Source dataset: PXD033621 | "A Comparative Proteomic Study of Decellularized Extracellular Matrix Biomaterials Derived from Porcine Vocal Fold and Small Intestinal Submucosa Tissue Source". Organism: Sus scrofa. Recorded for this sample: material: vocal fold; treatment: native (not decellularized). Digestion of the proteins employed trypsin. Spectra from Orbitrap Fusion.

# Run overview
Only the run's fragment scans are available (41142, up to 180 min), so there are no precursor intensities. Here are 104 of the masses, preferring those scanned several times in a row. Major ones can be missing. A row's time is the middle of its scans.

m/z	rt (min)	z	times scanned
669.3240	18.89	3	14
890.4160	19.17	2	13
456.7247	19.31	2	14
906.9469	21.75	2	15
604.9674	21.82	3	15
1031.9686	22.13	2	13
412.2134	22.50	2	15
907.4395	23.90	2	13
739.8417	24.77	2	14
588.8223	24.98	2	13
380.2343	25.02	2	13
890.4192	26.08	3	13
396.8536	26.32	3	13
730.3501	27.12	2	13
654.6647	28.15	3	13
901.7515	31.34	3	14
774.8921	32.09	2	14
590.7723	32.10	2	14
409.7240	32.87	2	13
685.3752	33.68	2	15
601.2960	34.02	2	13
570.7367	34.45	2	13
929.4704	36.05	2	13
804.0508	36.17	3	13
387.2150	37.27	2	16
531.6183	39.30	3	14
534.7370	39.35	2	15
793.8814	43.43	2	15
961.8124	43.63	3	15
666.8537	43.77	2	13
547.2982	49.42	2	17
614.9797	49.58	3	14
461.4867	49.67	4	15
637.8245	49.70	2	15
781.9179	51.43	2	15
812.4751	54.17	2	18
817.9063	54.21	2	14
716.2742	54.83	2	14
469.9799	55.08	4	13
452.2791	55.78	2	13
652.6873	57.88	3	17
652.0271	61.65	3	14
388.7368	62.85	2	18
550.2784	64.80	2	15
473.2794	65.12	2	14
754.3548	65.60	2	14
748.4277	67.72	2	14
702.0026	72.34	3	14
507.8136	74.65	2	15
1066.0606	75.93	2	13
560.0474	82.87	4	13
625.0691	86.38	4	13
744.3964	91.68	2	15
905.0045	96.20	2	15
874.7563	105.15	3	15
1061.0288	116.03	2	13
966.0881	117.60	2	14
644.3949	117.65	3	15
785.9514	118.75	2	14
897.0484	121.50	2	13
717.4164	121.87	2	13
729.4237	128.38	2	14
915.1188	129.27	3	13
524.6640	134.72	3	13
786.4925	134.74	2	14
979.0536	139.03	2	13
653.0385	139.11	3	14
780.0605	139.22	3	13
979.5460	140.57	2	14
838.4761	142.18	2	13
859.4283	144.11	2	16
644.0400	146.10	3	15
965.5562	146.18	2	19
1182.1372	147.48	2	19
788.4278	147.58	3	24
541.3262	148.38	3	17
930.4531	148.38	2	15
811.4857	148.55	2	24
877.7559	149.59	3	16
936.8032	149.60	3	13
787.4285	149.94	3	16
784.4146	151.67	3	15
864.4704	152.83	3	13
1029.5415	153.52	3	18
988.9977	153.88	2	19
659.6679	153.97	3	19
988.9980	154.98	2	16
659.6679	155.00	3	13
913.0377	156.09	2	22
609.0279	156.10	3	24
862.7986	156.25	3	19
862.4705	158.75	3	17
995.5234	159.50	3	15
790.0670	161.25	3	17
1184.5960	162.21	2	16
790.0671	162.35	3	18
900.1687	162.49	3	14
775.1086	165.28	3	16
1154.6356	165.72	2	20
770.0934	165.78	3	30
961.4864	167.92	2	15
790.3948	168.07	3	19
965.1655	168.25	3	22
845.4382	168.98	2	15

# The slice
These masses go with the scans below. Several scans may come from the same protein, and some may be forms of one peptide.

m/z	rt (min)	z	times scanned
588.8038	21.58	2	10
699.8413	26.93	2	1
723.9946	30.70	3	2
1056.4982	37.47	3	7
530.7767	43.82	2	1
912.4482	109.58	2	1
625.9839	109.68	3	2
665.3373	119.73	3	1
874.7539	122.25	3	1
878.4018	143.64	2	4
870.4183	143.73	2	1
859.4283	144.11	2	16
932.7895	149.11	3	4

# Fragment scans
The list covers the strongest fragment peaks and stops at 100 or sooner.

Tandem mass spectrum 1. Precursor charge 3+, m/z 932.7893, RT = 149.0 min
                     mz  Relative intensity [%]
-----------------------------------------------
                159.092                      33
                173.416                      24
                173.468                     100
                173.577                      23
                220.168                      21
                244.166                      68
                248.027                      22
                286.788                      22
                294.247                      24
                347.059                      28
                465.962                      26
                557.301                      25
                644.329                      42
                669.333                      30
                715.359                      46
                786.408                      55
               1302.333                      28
Marked peaks: y2 +PK at 244.166; y5 +TPD at 557.301; y6 +S at 644.329; y7 +A at 715.359; y8 +A at 786.408; imm. W at 159.092
Best hit: VNC[Carboxymethyl]ISPGNIWTPLWEELAASTPDPK
Confidence: 0.60
Protein: Branched-chain-amino-acid aminotransferase, mitochondrial (BCAT2, A0A8D1P2D0), if the peptide is right

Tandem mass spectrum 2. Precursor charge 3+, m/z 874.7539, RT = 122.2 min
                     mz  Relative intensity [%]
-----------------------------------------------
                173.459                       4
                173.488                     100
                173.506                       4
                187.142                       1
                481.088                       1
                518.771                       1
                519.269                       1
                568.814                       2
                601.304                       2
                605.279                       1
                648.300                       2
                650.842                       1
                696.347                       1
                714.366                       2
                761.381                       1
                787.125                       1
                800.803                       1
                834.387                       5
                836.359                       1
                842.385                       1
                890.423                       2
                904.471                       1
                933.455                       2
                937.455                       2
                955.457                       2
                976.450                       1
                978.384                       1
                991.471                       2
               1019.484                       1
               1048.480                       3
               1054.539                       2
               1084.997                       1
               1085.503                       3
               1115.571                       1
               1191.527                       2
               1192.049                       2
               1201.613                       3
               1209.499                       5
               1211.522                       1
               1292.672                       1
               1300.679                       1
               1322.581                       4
Marked peaks: y5 at 605.279; y7 +TQ at 834.387; y8 +V at 933.455; y9 +D at 1048.480; y10 +C[Carboxymethyl] at 1209.499; y11 +L at 1322.581; b6 at 714.366; b10 at 1054.539; b11 +F at 1201.613; b12 +V at 1300.679; a2 at 187.142
Best hit: TLEQELPGSVFVLC[Carboxymethyl]DVTQEDDVK
Confidence: 0.90
Protein: Branched-chain-amino-acid aminotransferase, mitochondrial (BCAT2, A0A8D1P2D0)

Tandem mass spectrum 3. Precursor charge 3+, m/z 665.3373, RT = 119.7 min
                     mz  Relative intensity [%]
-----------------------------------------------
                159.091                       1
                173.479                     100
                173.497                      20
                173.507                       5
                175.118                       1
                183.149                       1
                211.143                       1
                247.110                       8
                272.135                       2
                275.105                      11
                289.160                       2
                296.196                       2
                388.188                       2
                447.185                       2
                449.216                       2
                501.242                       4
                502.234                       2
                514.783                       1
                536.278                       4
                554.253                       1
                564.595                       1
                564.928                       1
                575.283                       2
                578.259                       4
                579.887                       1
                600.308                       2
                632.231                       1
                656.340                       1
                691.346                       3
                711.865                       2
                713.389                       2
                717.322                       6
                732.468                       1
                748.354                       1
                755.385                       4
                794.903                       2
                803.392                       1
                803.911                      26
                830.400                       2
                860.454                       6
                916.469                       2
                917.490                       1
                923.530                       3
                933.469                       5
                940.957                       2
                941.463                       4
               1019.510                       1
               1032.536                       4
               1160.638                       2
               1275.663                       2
Marked peaks: y1 +R at 175.118; y3 +C[Carboxymethyl]I at 449.216; y4 +E at 578.259; y5 +L at 691.346; y7 +EL at 933.469; y8 +V at 1032.536; y9 +K at 1160.638; y10 +D at 1275.663; y11(2+) +F at 711.865; y12(2+) +S at 755.385; y13(2+) +P at 803.911; y13(3+) at 536.278; y14(2+) +L at 860.454; y15(2+) +C[Carboxymethyl] at 940.957; b2 +LC[Carboxymethyl] at 275.105; b3 +L at 388.188; y13-H2O(2+) at 794.903; a2 at 247.110; internal PSFD at 447.185; internal PSFDK at 575.283; y15(2+) isotope at 941.463
Best hit: LC[Carboxymethyl]LPSFDKVELLEC[Carboxymethyl]IR
Confidence: 0.99
Protein: Branched-chain-amino-acid aminotransferase, mitochondrial (BCAT2, A0A8D1P2D0)

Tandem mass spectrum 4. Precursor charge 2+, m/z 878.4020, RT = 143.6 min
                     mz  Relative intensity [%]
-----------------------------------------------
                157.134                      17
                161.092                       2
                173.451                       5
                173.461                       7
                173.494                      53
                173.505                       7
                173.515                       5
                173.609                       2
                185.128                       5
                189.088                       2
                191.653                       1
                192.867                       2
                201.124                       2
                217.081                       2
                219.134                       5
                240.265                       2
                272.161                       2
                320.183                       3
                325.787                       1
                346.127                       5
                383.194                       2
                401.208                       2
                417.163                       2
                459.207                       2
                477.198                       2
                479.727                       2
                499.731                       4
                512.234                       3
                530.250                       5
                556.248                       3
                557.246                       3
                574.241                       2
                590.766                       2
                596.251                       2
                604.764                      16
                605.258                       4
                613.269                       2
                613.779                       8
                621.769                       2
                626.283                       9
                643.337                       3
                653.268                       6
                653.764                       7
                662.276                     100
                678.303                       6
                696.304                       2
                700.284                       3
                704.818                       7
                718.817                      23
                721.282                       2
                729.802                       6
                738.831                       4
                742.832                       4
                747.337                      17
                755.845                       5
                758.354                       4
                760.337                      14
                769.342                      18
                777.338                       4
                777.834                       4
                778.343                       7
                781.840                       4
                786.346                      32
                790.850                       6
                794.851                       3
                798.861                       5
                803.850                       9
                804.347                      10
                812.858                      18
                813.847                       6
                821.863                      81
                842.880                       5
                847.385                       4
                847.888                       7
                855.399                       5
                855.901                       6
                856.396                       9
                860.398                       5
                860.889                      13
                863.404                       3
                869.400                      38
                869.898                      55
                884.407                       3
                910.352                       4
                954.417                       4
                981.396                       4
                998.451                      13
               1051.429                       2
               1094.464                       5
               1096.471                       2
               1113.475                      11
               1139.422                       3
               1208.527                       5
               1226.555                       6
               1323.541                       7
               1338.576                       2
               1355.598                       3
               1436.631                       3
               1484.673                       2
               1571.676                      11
Marked peaks: no ion series assigned
Best hit: none found

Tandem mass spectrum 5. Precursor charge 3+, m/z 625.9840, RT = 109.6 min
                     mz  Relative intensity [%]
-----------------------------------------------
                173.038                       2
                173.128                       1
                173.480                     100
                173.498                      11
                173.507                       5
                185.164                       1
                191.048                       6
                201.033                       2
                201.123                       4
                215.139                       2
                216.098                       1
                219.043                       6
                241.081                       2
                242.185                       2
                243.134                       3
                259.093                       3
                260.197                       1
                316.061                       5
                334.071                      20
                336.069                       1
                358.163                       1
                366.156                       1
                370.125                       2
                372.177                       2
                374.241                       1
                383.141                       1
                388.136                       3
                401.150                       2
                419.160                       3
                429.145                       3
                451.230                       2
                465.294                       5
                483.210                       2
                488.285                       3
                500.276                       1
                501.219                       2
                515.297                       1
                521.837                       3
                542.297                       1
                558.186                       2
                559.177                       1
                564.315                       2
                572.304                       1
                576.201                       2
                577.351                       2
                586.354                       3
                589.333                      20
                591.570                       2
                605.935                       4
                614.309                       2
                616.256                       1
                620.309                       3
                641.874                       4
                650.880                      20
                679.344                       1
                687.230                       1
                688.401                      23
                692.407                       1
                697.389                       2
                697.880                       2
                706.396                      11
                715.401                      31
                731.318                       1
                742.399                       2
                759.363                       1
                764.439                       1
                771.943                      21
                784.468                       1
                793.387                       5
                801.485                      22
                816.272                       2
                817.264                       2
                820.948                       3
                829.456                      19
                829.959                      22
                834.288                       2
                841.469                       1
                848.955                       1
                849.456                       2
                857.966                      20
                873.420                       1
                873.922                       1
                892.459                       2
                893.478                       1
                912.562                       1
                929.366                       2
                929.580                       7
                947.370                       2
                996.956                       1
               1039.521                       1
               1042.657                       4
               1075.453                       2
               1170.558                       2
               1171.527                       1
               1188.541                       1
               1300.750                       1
Marked peaks: y2 +LK at 260.197; y3 +N at 374.241; y4 +N at 488.285; y5 +T at 589.333; y6 +V at 688.401; y7 +I at 801.485; y8 +K at 929.580; y8(2+) at 465.294; y9 +L at 1042.657; y9(2+) at 521.837; y10(2+) +E at 586.354; y11 +E at 1300.750; y11(2+) at 650.880; y12(2+) +E at 715.401; y13(2+) +L at 771.943; y14(2+) +D at 829.456; y15(2+) +G at 857.966; b2 +C[Carboxymethyl]G at 219.043; b3 +D at 334.071; b5 +LE at 576.201; b7 +EE at 834.288; b8 +L at 947.370; b10 +KI at 1188.541; y2-H2O at 242.185; y5-NH3 at 572.304; y8-NH3 at 912.562; y10-H2O(2+) at 577.351; y11-H2O(2+) at 641.874; y12-H2O(2+) at 706.396; y14-NH3(2+) at 820.948; y15-H2O(2+) at 848.955; y15-NH3(2+) at 849.456; b2-H2O at 201.033; b3-H2O at 316.061; b4-H2O at 429.145; b5-H2O at 558.186; b6-H2O at 687.230; b7-H2O at 816.272; b8-H2O at 929.366; b10-NH3 at 1171.527; a2 at 191.048; precursor-NH3(3+) at 620.309; internal VT-CO at 173.128; internal VT at 201.123; internal LE-CO at 215.139; internal TN at 216.098; internal EE-H2O at 241.081; internal LE at 243.134; internal EE at 259.093; internal DLE at 358.163; internal EEE-H2O at 370.125; internal LEE at 372.177; internal EEE at 388.136; internal EELK at 500.276; internal LEEE at 501.219; y14(2+) isotope at 829.959
Best hit: C[Carboxymethyl]GDLEEELKIVTNNLK
Confidence: 0.99
Protein: Tropomyosin 2 (TPM2, A0A8D0X948)

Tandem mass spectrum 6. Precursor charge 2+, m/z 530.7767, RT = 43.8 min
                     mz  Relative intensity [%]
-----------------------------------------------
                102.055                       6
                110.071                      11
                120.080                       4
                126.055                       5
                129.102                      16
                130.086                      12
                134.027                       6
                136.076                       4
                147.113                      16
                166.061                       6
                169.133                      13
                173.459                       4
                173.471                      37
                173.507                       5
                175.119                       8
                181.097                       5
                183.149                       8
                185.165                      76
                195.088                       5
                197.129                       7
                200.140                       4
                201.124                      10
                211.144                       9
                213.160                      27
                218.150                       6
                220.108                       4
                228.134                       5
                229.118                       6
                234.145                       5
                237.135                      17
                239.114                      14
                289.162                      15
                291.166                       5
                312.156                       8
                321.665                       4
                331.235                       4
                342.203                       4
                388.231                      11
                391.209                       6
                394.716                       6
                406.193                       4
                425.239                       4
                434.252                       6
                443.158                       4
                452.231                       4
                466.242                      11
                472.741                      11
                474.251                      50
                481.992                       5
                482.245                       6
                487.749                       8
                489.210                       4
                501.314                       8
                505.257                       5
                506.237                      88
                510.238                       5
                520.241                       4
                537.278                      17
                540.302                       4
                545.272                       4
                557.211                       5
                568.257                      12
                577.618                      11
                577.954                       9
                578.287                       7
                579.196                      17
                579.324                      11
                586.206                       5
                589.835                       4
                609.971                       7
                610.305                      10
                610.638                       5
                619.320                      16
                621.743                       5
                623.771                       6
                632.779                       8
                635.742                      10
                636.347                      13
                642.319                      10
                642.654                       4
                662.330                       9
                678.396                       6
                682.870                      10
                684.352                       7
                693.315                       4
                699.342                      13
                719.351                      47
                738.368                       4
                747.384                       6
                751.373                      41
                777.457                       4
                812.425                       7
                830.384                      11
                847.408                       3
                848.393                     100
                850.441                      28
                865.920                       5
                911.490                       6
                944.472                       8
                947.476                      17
Marked peaks: y1 +R at 175.119; y3 +GG at 289.162; y4 +V at 388.231; y5 +L at 501.314; y6 +C[Carboxymethyl] at 662.330; y7 +G at 719.351; y8 +E at 848.393; b2 +LV at 213.160; b3 +E at 342.203; y8-H2O at 830.384; a2 at 185.165; imm. E at 102.055
Best hit: LVEGC[Carboxymethyl]LVGGR
Confidence: 0.99
Protein: NADH dehydrogenase [ubiquinone] flavoprotein 1, mitochondrial (NDUFV1, A0A8D1GLK1)

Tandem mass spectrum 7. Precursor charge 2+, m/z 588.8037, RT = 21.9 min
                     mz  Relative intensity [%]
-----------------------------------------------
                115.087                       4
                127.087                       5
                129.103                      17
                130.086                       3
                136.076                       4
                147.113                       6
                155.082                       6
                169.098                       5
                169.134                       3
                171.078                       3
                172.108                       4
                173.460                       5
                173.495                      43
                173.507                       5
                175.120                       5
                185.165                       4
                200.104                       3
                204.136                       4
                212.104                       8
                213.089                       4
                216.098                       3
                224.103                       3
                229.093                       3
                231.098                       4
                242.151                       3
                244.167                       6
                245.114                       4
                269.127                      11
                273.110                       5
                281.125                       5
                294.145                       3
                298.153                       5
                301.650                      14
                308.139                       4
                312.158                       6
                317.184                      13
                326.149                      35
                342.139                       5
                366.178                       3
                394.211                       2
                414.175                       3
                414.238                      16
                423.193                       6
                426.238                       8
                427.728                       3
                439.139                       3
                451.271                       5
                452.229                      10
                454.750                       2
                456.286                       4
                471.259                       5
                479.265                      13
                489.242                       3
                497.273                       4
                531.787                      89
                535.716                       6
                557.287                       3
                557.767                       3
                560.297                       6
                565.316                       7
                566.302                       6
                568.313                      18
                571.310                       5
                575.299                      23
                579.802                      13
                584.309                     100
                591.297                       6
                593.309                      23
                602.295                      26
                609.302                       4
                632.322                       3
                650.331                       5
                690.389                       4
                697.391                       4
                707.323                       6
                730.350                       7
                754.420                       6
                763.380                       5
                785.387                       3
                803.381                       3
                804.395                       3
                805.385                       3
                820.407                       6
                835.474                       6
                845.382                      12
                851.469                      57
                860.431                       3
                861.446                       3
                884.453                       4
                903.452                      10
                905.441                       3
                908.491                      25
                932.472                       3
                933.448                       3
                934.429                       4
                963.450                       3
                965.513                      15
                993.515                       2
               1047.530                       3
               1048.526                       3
Marked peaks: y1 +K at 147.113; y2 +G at 204.136; y3 +P[Oxidation] at 317.184; y4 +P at 414.238; y5 +G at 471.259; y6 +P[Oxidation] at 584.309; y7 +L at 697.391; y8 +G at 754.420; y9 +P at 851.469; y9(2+) at 426.238; y10 +G at 908.491; y10(2+) at 454.750; y11 +G at 965.513; y12(2+) +P at 531.787; y13(2+) +G at 560.297; b3 +GGP at 212.104; b4 +G at 269.127; b5 +G at 326.149; b8 +PGL at 593.309; b10 +P[Oxidation]G at 763.380; b11 +P at 860.431; y1-H2O at 129.103; y1-NH3 at 130.086; b5-H2O at 308.139; b8-H2O at 575.299; a5 at 298.153; a8 at 565.316; precursor-H2O(2+) at 579.802; internal GP-CO at 127.087; internal GP at 155.082; internal P[Oxidation]G at 171.078; internal PGGPG at 366.178; internal PGGPGL at 479.265
Best hit: GGPGGPGLP[Oxidation]GPP[Oxidation]GK
Confidence: 0.75
Protein: Collagen type III alpha 1 chain (COL3A1, A0A8D2BLC3), if the peptide is right

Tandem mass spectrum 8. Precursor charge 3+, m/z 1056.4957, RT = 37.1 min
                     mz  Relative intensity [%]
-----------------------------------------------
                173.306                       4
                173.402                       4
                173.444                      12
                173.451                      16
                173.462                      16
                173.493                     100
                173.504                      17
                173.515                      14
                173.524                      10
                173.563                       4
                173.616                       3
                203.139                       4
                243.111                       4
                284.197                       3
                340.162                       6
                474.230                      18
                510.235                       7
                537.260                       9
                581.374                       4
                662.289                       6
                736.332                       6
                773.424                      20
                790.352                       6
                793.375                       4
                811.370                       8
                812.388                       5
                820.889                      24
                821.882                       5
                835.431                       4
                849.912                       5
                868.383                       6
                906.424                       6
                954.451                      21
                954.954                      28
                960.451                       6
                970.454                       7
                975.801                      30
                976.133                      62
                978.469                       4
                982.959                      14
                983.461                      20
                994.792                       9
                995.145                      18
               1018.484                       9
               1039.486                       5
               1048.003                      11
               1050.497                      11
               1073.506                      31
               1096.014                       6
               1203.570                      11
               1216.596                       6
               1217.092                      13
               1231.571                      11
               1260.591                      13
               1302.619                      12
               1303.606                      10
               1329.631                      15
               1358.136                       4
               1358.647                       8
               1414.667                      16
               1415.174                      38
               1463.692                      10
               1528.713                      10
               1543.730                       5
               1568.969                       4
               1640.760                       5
Marked peaks: y4 at 474.230; y6 +GM at 662.289; y7 +Q at 790.352; y9 +GL at 960.451; y10 +P[Oxidation] at 1073.506; y10(2+) at 537.260; y12 +GT at 1231.571; y13 +A at 1302.619; y16 +P[Oxidation]GA at 1543.730; y17 +P at 1640.760; y17(2+) at 820.889; y20(2+) +P[Oxidation]PG at 954.451; y21(2+) +G at 982.959; y22(2+) +A at 1018.484; y27(2+) at 1216.596; y29(2+) +PE at 1329.631; y30(2+) +G at 1358.136; y31(2+) +P[Oxidation] at 1414.667; b4 at 243.111; b5 +P at 340.162; b7 +P[Oxidation]G at 510.235; b9 +PE at 736.332; b12 +GGK at 978.469; b15 +GPA at 1203.570; b16 +G at 1260.591; b26(2+) at 1048.003; y17-NH3(2+) at 812.388; b26-NH3(2+) at 1039.486; b27-NH3(2+) at 1096.014; precursor-H2O(3+) at 1050.497; y20(2+) isotope at 954.954; y21(2+) isotope at 983.461; y27(2+) isotope at 1217.092; y30(2+) isotope at 1358.647; y31(2+) isotope at 1415.174
Best hit: GGAGPP[Oxidation]GPEGGKGPAGP[Oxidation]PGPP[Oxidation]GAAGTP[Oxidation]GLQGMP[Oxidation]GER
Confidence: 0.25
Competing matches: GGAGPP[Oxidation]GPEGGKGPAGP[Oxidation]P[Oxidation]GPPGAAGTP[Oxidation]GLQGMP[Oxidation]GER - 0.05; GGAGPP[Oxidation]GPEGGKGPAGPP[Oxidation]GP[Oxidation]PGAAGTP[Oxidation]GLQGMP[Oxidation]GER - 0.05
Same sequence; the site is what is uncertain.
Protein: Collagen type III alpha 1 chain (COL3A1, A0A8D2BLC3), if the peptide is right

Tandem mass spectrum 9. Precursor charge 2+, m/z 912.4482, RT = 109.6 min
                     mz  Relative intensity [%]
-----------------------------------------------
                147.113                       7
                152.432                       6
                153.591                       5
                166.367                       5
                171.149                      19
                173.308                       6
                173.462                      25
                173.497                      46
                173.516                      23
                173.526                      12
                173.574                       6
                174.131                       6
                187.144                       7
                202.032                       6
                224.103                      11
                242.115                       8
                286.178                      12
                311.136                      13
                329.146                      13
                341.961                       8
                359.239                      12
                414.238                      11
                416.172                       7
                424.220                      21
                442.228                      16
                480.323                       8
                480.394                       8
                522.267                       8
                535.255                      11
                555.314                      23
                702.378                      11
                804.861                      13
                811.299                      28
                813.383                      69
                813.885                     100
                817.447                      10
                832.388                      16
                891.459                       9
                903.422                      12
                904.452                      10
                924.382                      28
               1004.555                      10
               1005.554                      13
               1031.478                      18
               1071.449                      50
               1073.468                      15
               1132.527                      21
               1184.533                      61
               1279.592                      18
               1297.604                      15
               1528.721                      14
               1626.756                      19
Marked peaks: y1 +K at 147.113; y4 +MQE at 535.255; y6 +C[Carboxymethyl]D at 811.299; y7 +L at 924.382; y8 +F at 1071.449; y9 +L at 1184.533; y14(2+) at 813.383; y14-NH3(2+) at 804.861; a2 at 171.149; internal PGS-H2O at 224.103; internal PGS at 242.115; internal PGSS at 329.146; internal PGSSI at 442.228; internal PGSSIL at 555.314; y14(2+) isotope at 813.885
Best hit: VVPGSSILFLC[Carboxymethyl]DMQEK
Confidence: 0.99
Protein: Isochorismatase domain containing 2 (ISOC2, A0A5G2QW66)

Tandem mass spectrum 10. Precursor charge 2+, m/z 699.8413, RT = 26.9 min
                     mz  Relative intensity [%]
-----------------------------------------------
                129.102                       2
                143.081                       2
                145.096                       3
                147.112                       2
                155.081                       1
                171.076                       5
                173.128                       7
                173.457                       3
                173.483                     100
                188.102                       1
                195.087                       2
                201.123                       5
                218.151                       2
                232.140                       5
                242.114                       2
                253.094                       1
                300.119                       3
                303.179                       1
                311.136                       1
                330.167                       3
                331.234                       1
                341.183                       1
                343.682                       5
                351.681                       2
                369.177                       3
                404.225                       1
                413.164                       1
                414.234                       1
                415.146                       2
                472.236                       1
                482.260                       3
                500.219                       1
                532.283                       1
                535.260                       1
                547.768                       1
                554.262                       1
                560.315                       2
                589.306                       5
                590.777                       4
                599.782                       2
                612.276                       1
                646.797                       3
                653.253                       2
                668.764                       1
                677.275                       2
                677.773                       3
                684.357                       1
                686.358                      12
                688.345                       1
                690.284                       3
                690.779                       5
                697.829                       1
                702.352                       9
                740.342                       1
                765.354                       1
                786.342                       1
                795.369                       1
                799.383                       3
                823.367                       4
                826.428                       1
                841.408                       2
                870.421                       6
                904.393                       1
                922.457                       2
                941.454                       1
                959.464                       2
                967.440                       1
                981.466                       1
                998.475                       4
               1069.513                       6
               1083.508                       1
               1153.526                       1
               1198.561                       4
Marked peaks: y1 +K at 147.112; y5 at 684.357; y6 +D at 799.383; y7 +A at 870.421; y8 +Q at 998.475; y9 +A at 1069.513; y9(2+) at 535.260; y10 +E at 1198.561; y10(2+) at 599.782; b2 +SL at 201.123; b3 +E at 330.167; y1-H2O at 129.102; y10-H2O(2+) at 590.777; a2 at 173.128
Best hit: SLEAQADK[Carboxymethyl]YSTK
Confidence: 0.70
Protein: Tropomyosin 2 (TPM2, A0A8D0X948), if the peptide is right

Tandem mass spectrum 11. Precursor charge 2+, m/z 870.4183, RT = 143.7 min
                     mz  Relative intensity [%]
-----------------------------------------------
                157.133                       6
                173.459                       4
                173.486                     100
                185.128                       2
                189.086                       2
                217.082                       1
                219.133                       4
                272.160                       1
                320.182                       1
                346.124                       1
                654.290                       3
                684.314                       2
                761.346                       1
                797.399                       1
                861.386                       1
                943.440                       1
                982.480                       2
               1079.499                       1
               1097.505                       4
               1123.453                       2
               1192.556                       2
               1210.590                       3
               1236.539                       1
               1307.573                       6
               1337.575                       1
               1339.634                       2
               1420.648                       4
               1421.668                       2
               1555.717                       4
Marked peaks: y2 +SL at 219.133; y3 +T at 320.182; y6 +ND[Cation:Na]I at 684.314; y7 +L at 797.399; y9 +NA at 982.480; y10 +D at 1097.505; y11 +L at 1210.590; y12 +E at 1339.634; y14 +SE at 1555.717; b2 +AI at 185.128; b3 +S at 272.160; b9 at 943.440; b12 +LND[Cation:Na] at 1307.573; b13 +I at 1420.648; y10-H2O at 1079.499; a2 at 157.133; internal SEE at 346.124
Best hit: AISEELDNALNDITSL and a sodium ion in place of a proton (+21.982 Da), position not fixed by the fragments
Confidence: 0.90
Protein: Tropomyosin 2 (TPM2, A0A8D0X948)

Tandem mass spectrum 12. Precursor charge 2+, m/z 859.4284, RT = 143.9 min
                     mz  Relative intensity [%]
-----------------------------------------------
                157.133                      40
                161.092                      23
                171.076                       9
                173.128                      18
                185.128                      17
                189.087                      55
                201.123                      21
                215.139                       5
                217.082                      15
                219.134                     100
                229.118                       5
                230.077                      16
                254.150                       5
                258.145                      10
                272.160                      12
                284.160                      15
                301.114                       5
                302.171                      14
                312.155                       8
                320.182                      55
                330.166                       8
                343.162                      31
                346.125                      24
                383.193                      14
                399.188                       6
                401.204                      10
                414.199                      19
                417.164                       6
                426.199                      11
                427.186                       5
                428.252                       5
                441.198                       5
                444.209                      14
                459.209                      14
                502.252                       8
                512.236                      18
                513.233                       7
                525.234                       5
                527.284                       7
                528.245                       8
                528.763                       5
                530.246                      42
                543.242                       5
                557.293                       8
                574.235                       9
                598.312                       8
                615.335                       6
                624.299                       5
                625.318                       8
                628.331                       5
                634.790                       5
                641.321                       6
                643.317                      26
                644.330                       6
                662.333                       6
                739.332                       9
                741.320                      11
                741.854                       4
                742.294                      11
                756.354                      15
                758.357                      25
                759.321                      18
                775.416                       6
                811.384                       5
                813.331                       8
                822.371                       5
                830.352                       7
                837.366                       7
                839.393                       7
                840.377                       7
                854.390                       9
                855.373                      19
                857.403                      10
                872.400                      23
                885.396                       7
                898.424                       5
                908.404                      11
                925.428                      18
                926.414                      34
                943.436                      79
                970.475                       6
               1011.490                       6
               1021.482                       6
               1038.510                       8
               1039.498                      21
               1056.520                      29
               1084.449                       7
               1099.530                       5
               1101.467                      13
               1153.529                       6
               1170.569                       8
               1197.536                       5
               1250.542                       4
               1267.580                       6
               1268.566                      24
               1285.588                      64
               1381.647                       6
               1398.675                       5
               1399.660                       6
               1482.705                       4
Compared with scan 11, the neutral mass is about 21.98 Da lighter. Shared peaks include that scan's b2, b3, b9, y2 and y3. Moved by the same mass: that scan's b12 to 1285.588, b13 to 1398.675, y6 to 662.333, y7 to 775.416.
Marked peaks: y2 +SL at 219.134; y3 +T at 320.182; y6 +NDI at 662.333; y7 +L at 775.416; b2 +AI at 185.128; b3 +S at 272.160; b4 +E at 401.204; b5 +E at 530.246; b7 +LD at 758.357; b8 +N at 872.400; b9 +A at 943.436; b10 +L at 1056.520; b11 +N at 1170.569; b12 +D at 1285.588; b13 +I at 1398.675; y2-H2O at 201.123; y3-H2O at 302.171; y6-H2O at 644.330; b3-H2O at 254.150; b4-H2O at 383.193; b5-H2O at 512.236; b6-H2O at 625.318; b8-H2O at 854.390; b8-NH3 at 855.373; b9-H2O at 925.428; b9-NH3 at 926.414; b10-H2O at 1038.510; b10-NH3 at 1039.498; b11-NH3 at 1153.529; b12-H2O at 1267.580; b12-NH3 at 1268.566; b13-NH3 at 1381.647; b14-NH3 at 1482.705; a2 at 157.133; a5 at 502.252; internal TS-CO at 161.092; internal TS-H2O at 171.076; internal TS at 189.087; internal IT at 215.139; internal SE at 217.082; internal LD at 229.118; internal DN at 230.077; internal DNA at 301.114; internal ISE-H2O at 312.155; internal ISE at 330.166; internal LDN at 343.162; internal SEE at 346.125; internal LDNA at 414.199; internal NDIT at 444.209; internal ISEE at 459.209
Best hit: AISEELDNALNDITSL
Confidence: 0.99
Protein: Tropomyosin 2 (TPM2, A0A8D0X948)

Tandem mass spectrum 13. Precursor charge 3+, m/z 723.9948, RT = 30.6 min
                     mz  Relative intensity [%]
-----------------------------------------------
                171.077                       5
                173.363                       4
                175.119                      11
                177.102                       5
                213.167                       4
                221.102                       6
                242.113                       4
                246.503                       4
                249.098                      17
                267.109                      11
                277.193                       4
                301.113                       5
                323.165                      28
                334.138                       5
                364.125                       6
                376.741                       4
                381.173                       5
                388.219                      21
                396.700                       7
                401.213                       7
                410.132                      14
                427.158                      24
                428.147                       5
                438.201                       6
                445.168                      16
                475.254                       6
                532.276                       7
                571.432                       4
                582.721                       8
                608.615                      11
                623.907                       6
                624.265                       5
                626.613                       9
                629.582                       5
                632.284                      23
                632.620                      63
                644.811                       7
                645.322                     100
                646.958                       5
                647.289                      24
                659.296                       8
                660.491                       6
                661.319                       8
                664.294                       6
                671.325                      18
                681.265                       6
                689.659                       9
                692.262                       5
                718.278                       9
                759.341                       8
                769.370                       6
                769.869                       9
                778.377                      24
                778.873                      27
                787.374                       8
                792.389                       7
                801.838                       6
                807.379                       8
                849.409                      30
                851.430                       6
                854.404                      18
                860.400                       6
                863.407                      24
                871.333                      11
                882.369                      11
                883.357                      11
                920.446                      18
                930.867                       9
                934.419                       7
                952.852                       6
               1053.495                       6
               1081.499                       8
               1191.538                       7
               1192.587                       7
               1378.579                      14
Marked peaks: y4 at 388.219; y5 +S at 475.254; y6 +G at 532.276; y7 +P[Oxidation] at 645.322; y7(2+) at 323.165; y8 +F at 792.389; y8(2+) at 396.700; y9 +G at 849.409; y10 +A at 920.446; y14(2+) at 644.811; y17(2+) +PP[Oxidation]G at 778.377; y19(2+) +P[Oxidation]G at 863.407; b5 at 445.168; b10 at 882.369; b16 at 1378.579; y17-H2O(2+) at 769.370; y17-NH3(2+) at 769.869; y19-H2O(2+) at 854.404; b5-H2O at 427.158; b5-NH3 at 428.147; internal P[Oxidation]G at 171.077; internal QP[Oxidation] at 242.113; internal DGQ at 301.113; internal P[Oxidation]GPP[Oxidation]G at 438.201; y17(2+) isotope at 778.873
Best hit: GSDGQP[Oxidation]GPP[Oxidation]GPP[Oxidation]GTAGFP[Oxidation]GSP[Oxidation]GAK
Confidence: 0.35
Protein: Collagen type III alpha 1 chain (COL3A1, A0A8D2BLC3), if the peptide is right

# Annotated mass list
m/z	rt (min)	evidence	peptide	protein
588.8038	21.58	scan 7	GGPGGPGLP[Oxidation]GPP[Oxidation]GK (uncertain)	COL3A1, if the peptide is right
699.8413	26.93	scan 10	SLEAQADK[Carboxymethyl]YSTK (uncertain)	TPM2, if the peptide is right
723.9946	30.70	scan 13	GSDGQP[Oxidation]GPP[Oxidation]GPP[Oxidation]GTAGFP[Oxidation]GSP[Oxidation]GAK (only a guess)	COL3A1, if the peptide is right
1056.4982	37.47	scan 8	GGAGPP[Oxidation]GPEGGKGPAGP[Oxidation]PGPP[Oxidation]GAAGTP[Oxidation]GLQGMP[Oxidation]GER (only a guess)	COL3A1, if the peptide is right
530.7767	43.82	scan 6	LVEGC[Carboxymethyl]LVGGR	NDUFV1
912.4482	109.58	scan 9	VVPGSSILFLC[Carboxymethyl]DMQEK	ISOC2
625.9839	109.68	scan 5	C[Carboxymethyl]GDLEEELKIVTNNLK	TPM2
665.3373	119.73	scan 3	LC[Carboxymethyl]LPSFDKVELLEC[Carboxymethyl]IR	BCAT2
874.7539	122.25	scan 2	TLEQELPGSVFVLC[Carboxymethyl]DVTQEDDVK	BCAT2
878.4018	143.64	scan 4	unknown	-
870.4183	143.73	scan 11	AISEELDNALNDITSL with a sodium ion in place of a proton (+21.982 Da); the site is not settled	TPM2
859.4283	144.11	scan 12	AISEELDNALNDITSL	TPM2
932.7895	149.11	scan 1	VNC[Carboxymethyl]ISPGNIWTPLWEELAASTPDPK (uncertain)	BCAT2, if the peptide is right

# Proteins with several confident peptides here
- Scans 2 and 3: 2 peptides of Branched-chain-amino-acid aminotransferase, mitochondrial (BCAT2, A0A8D1P2D0). These scans cover residues 48-70 and 340-355 of its 598 residues. Scan 1 may belong here too.
- Scans 5, 11 and 12: 2 peptides of Tropomyosin 2 (TPM2, A0A8D0X948). These scans cover residues 265-280 and 344-359 of its 359 residues. Scan 10 may belong here too.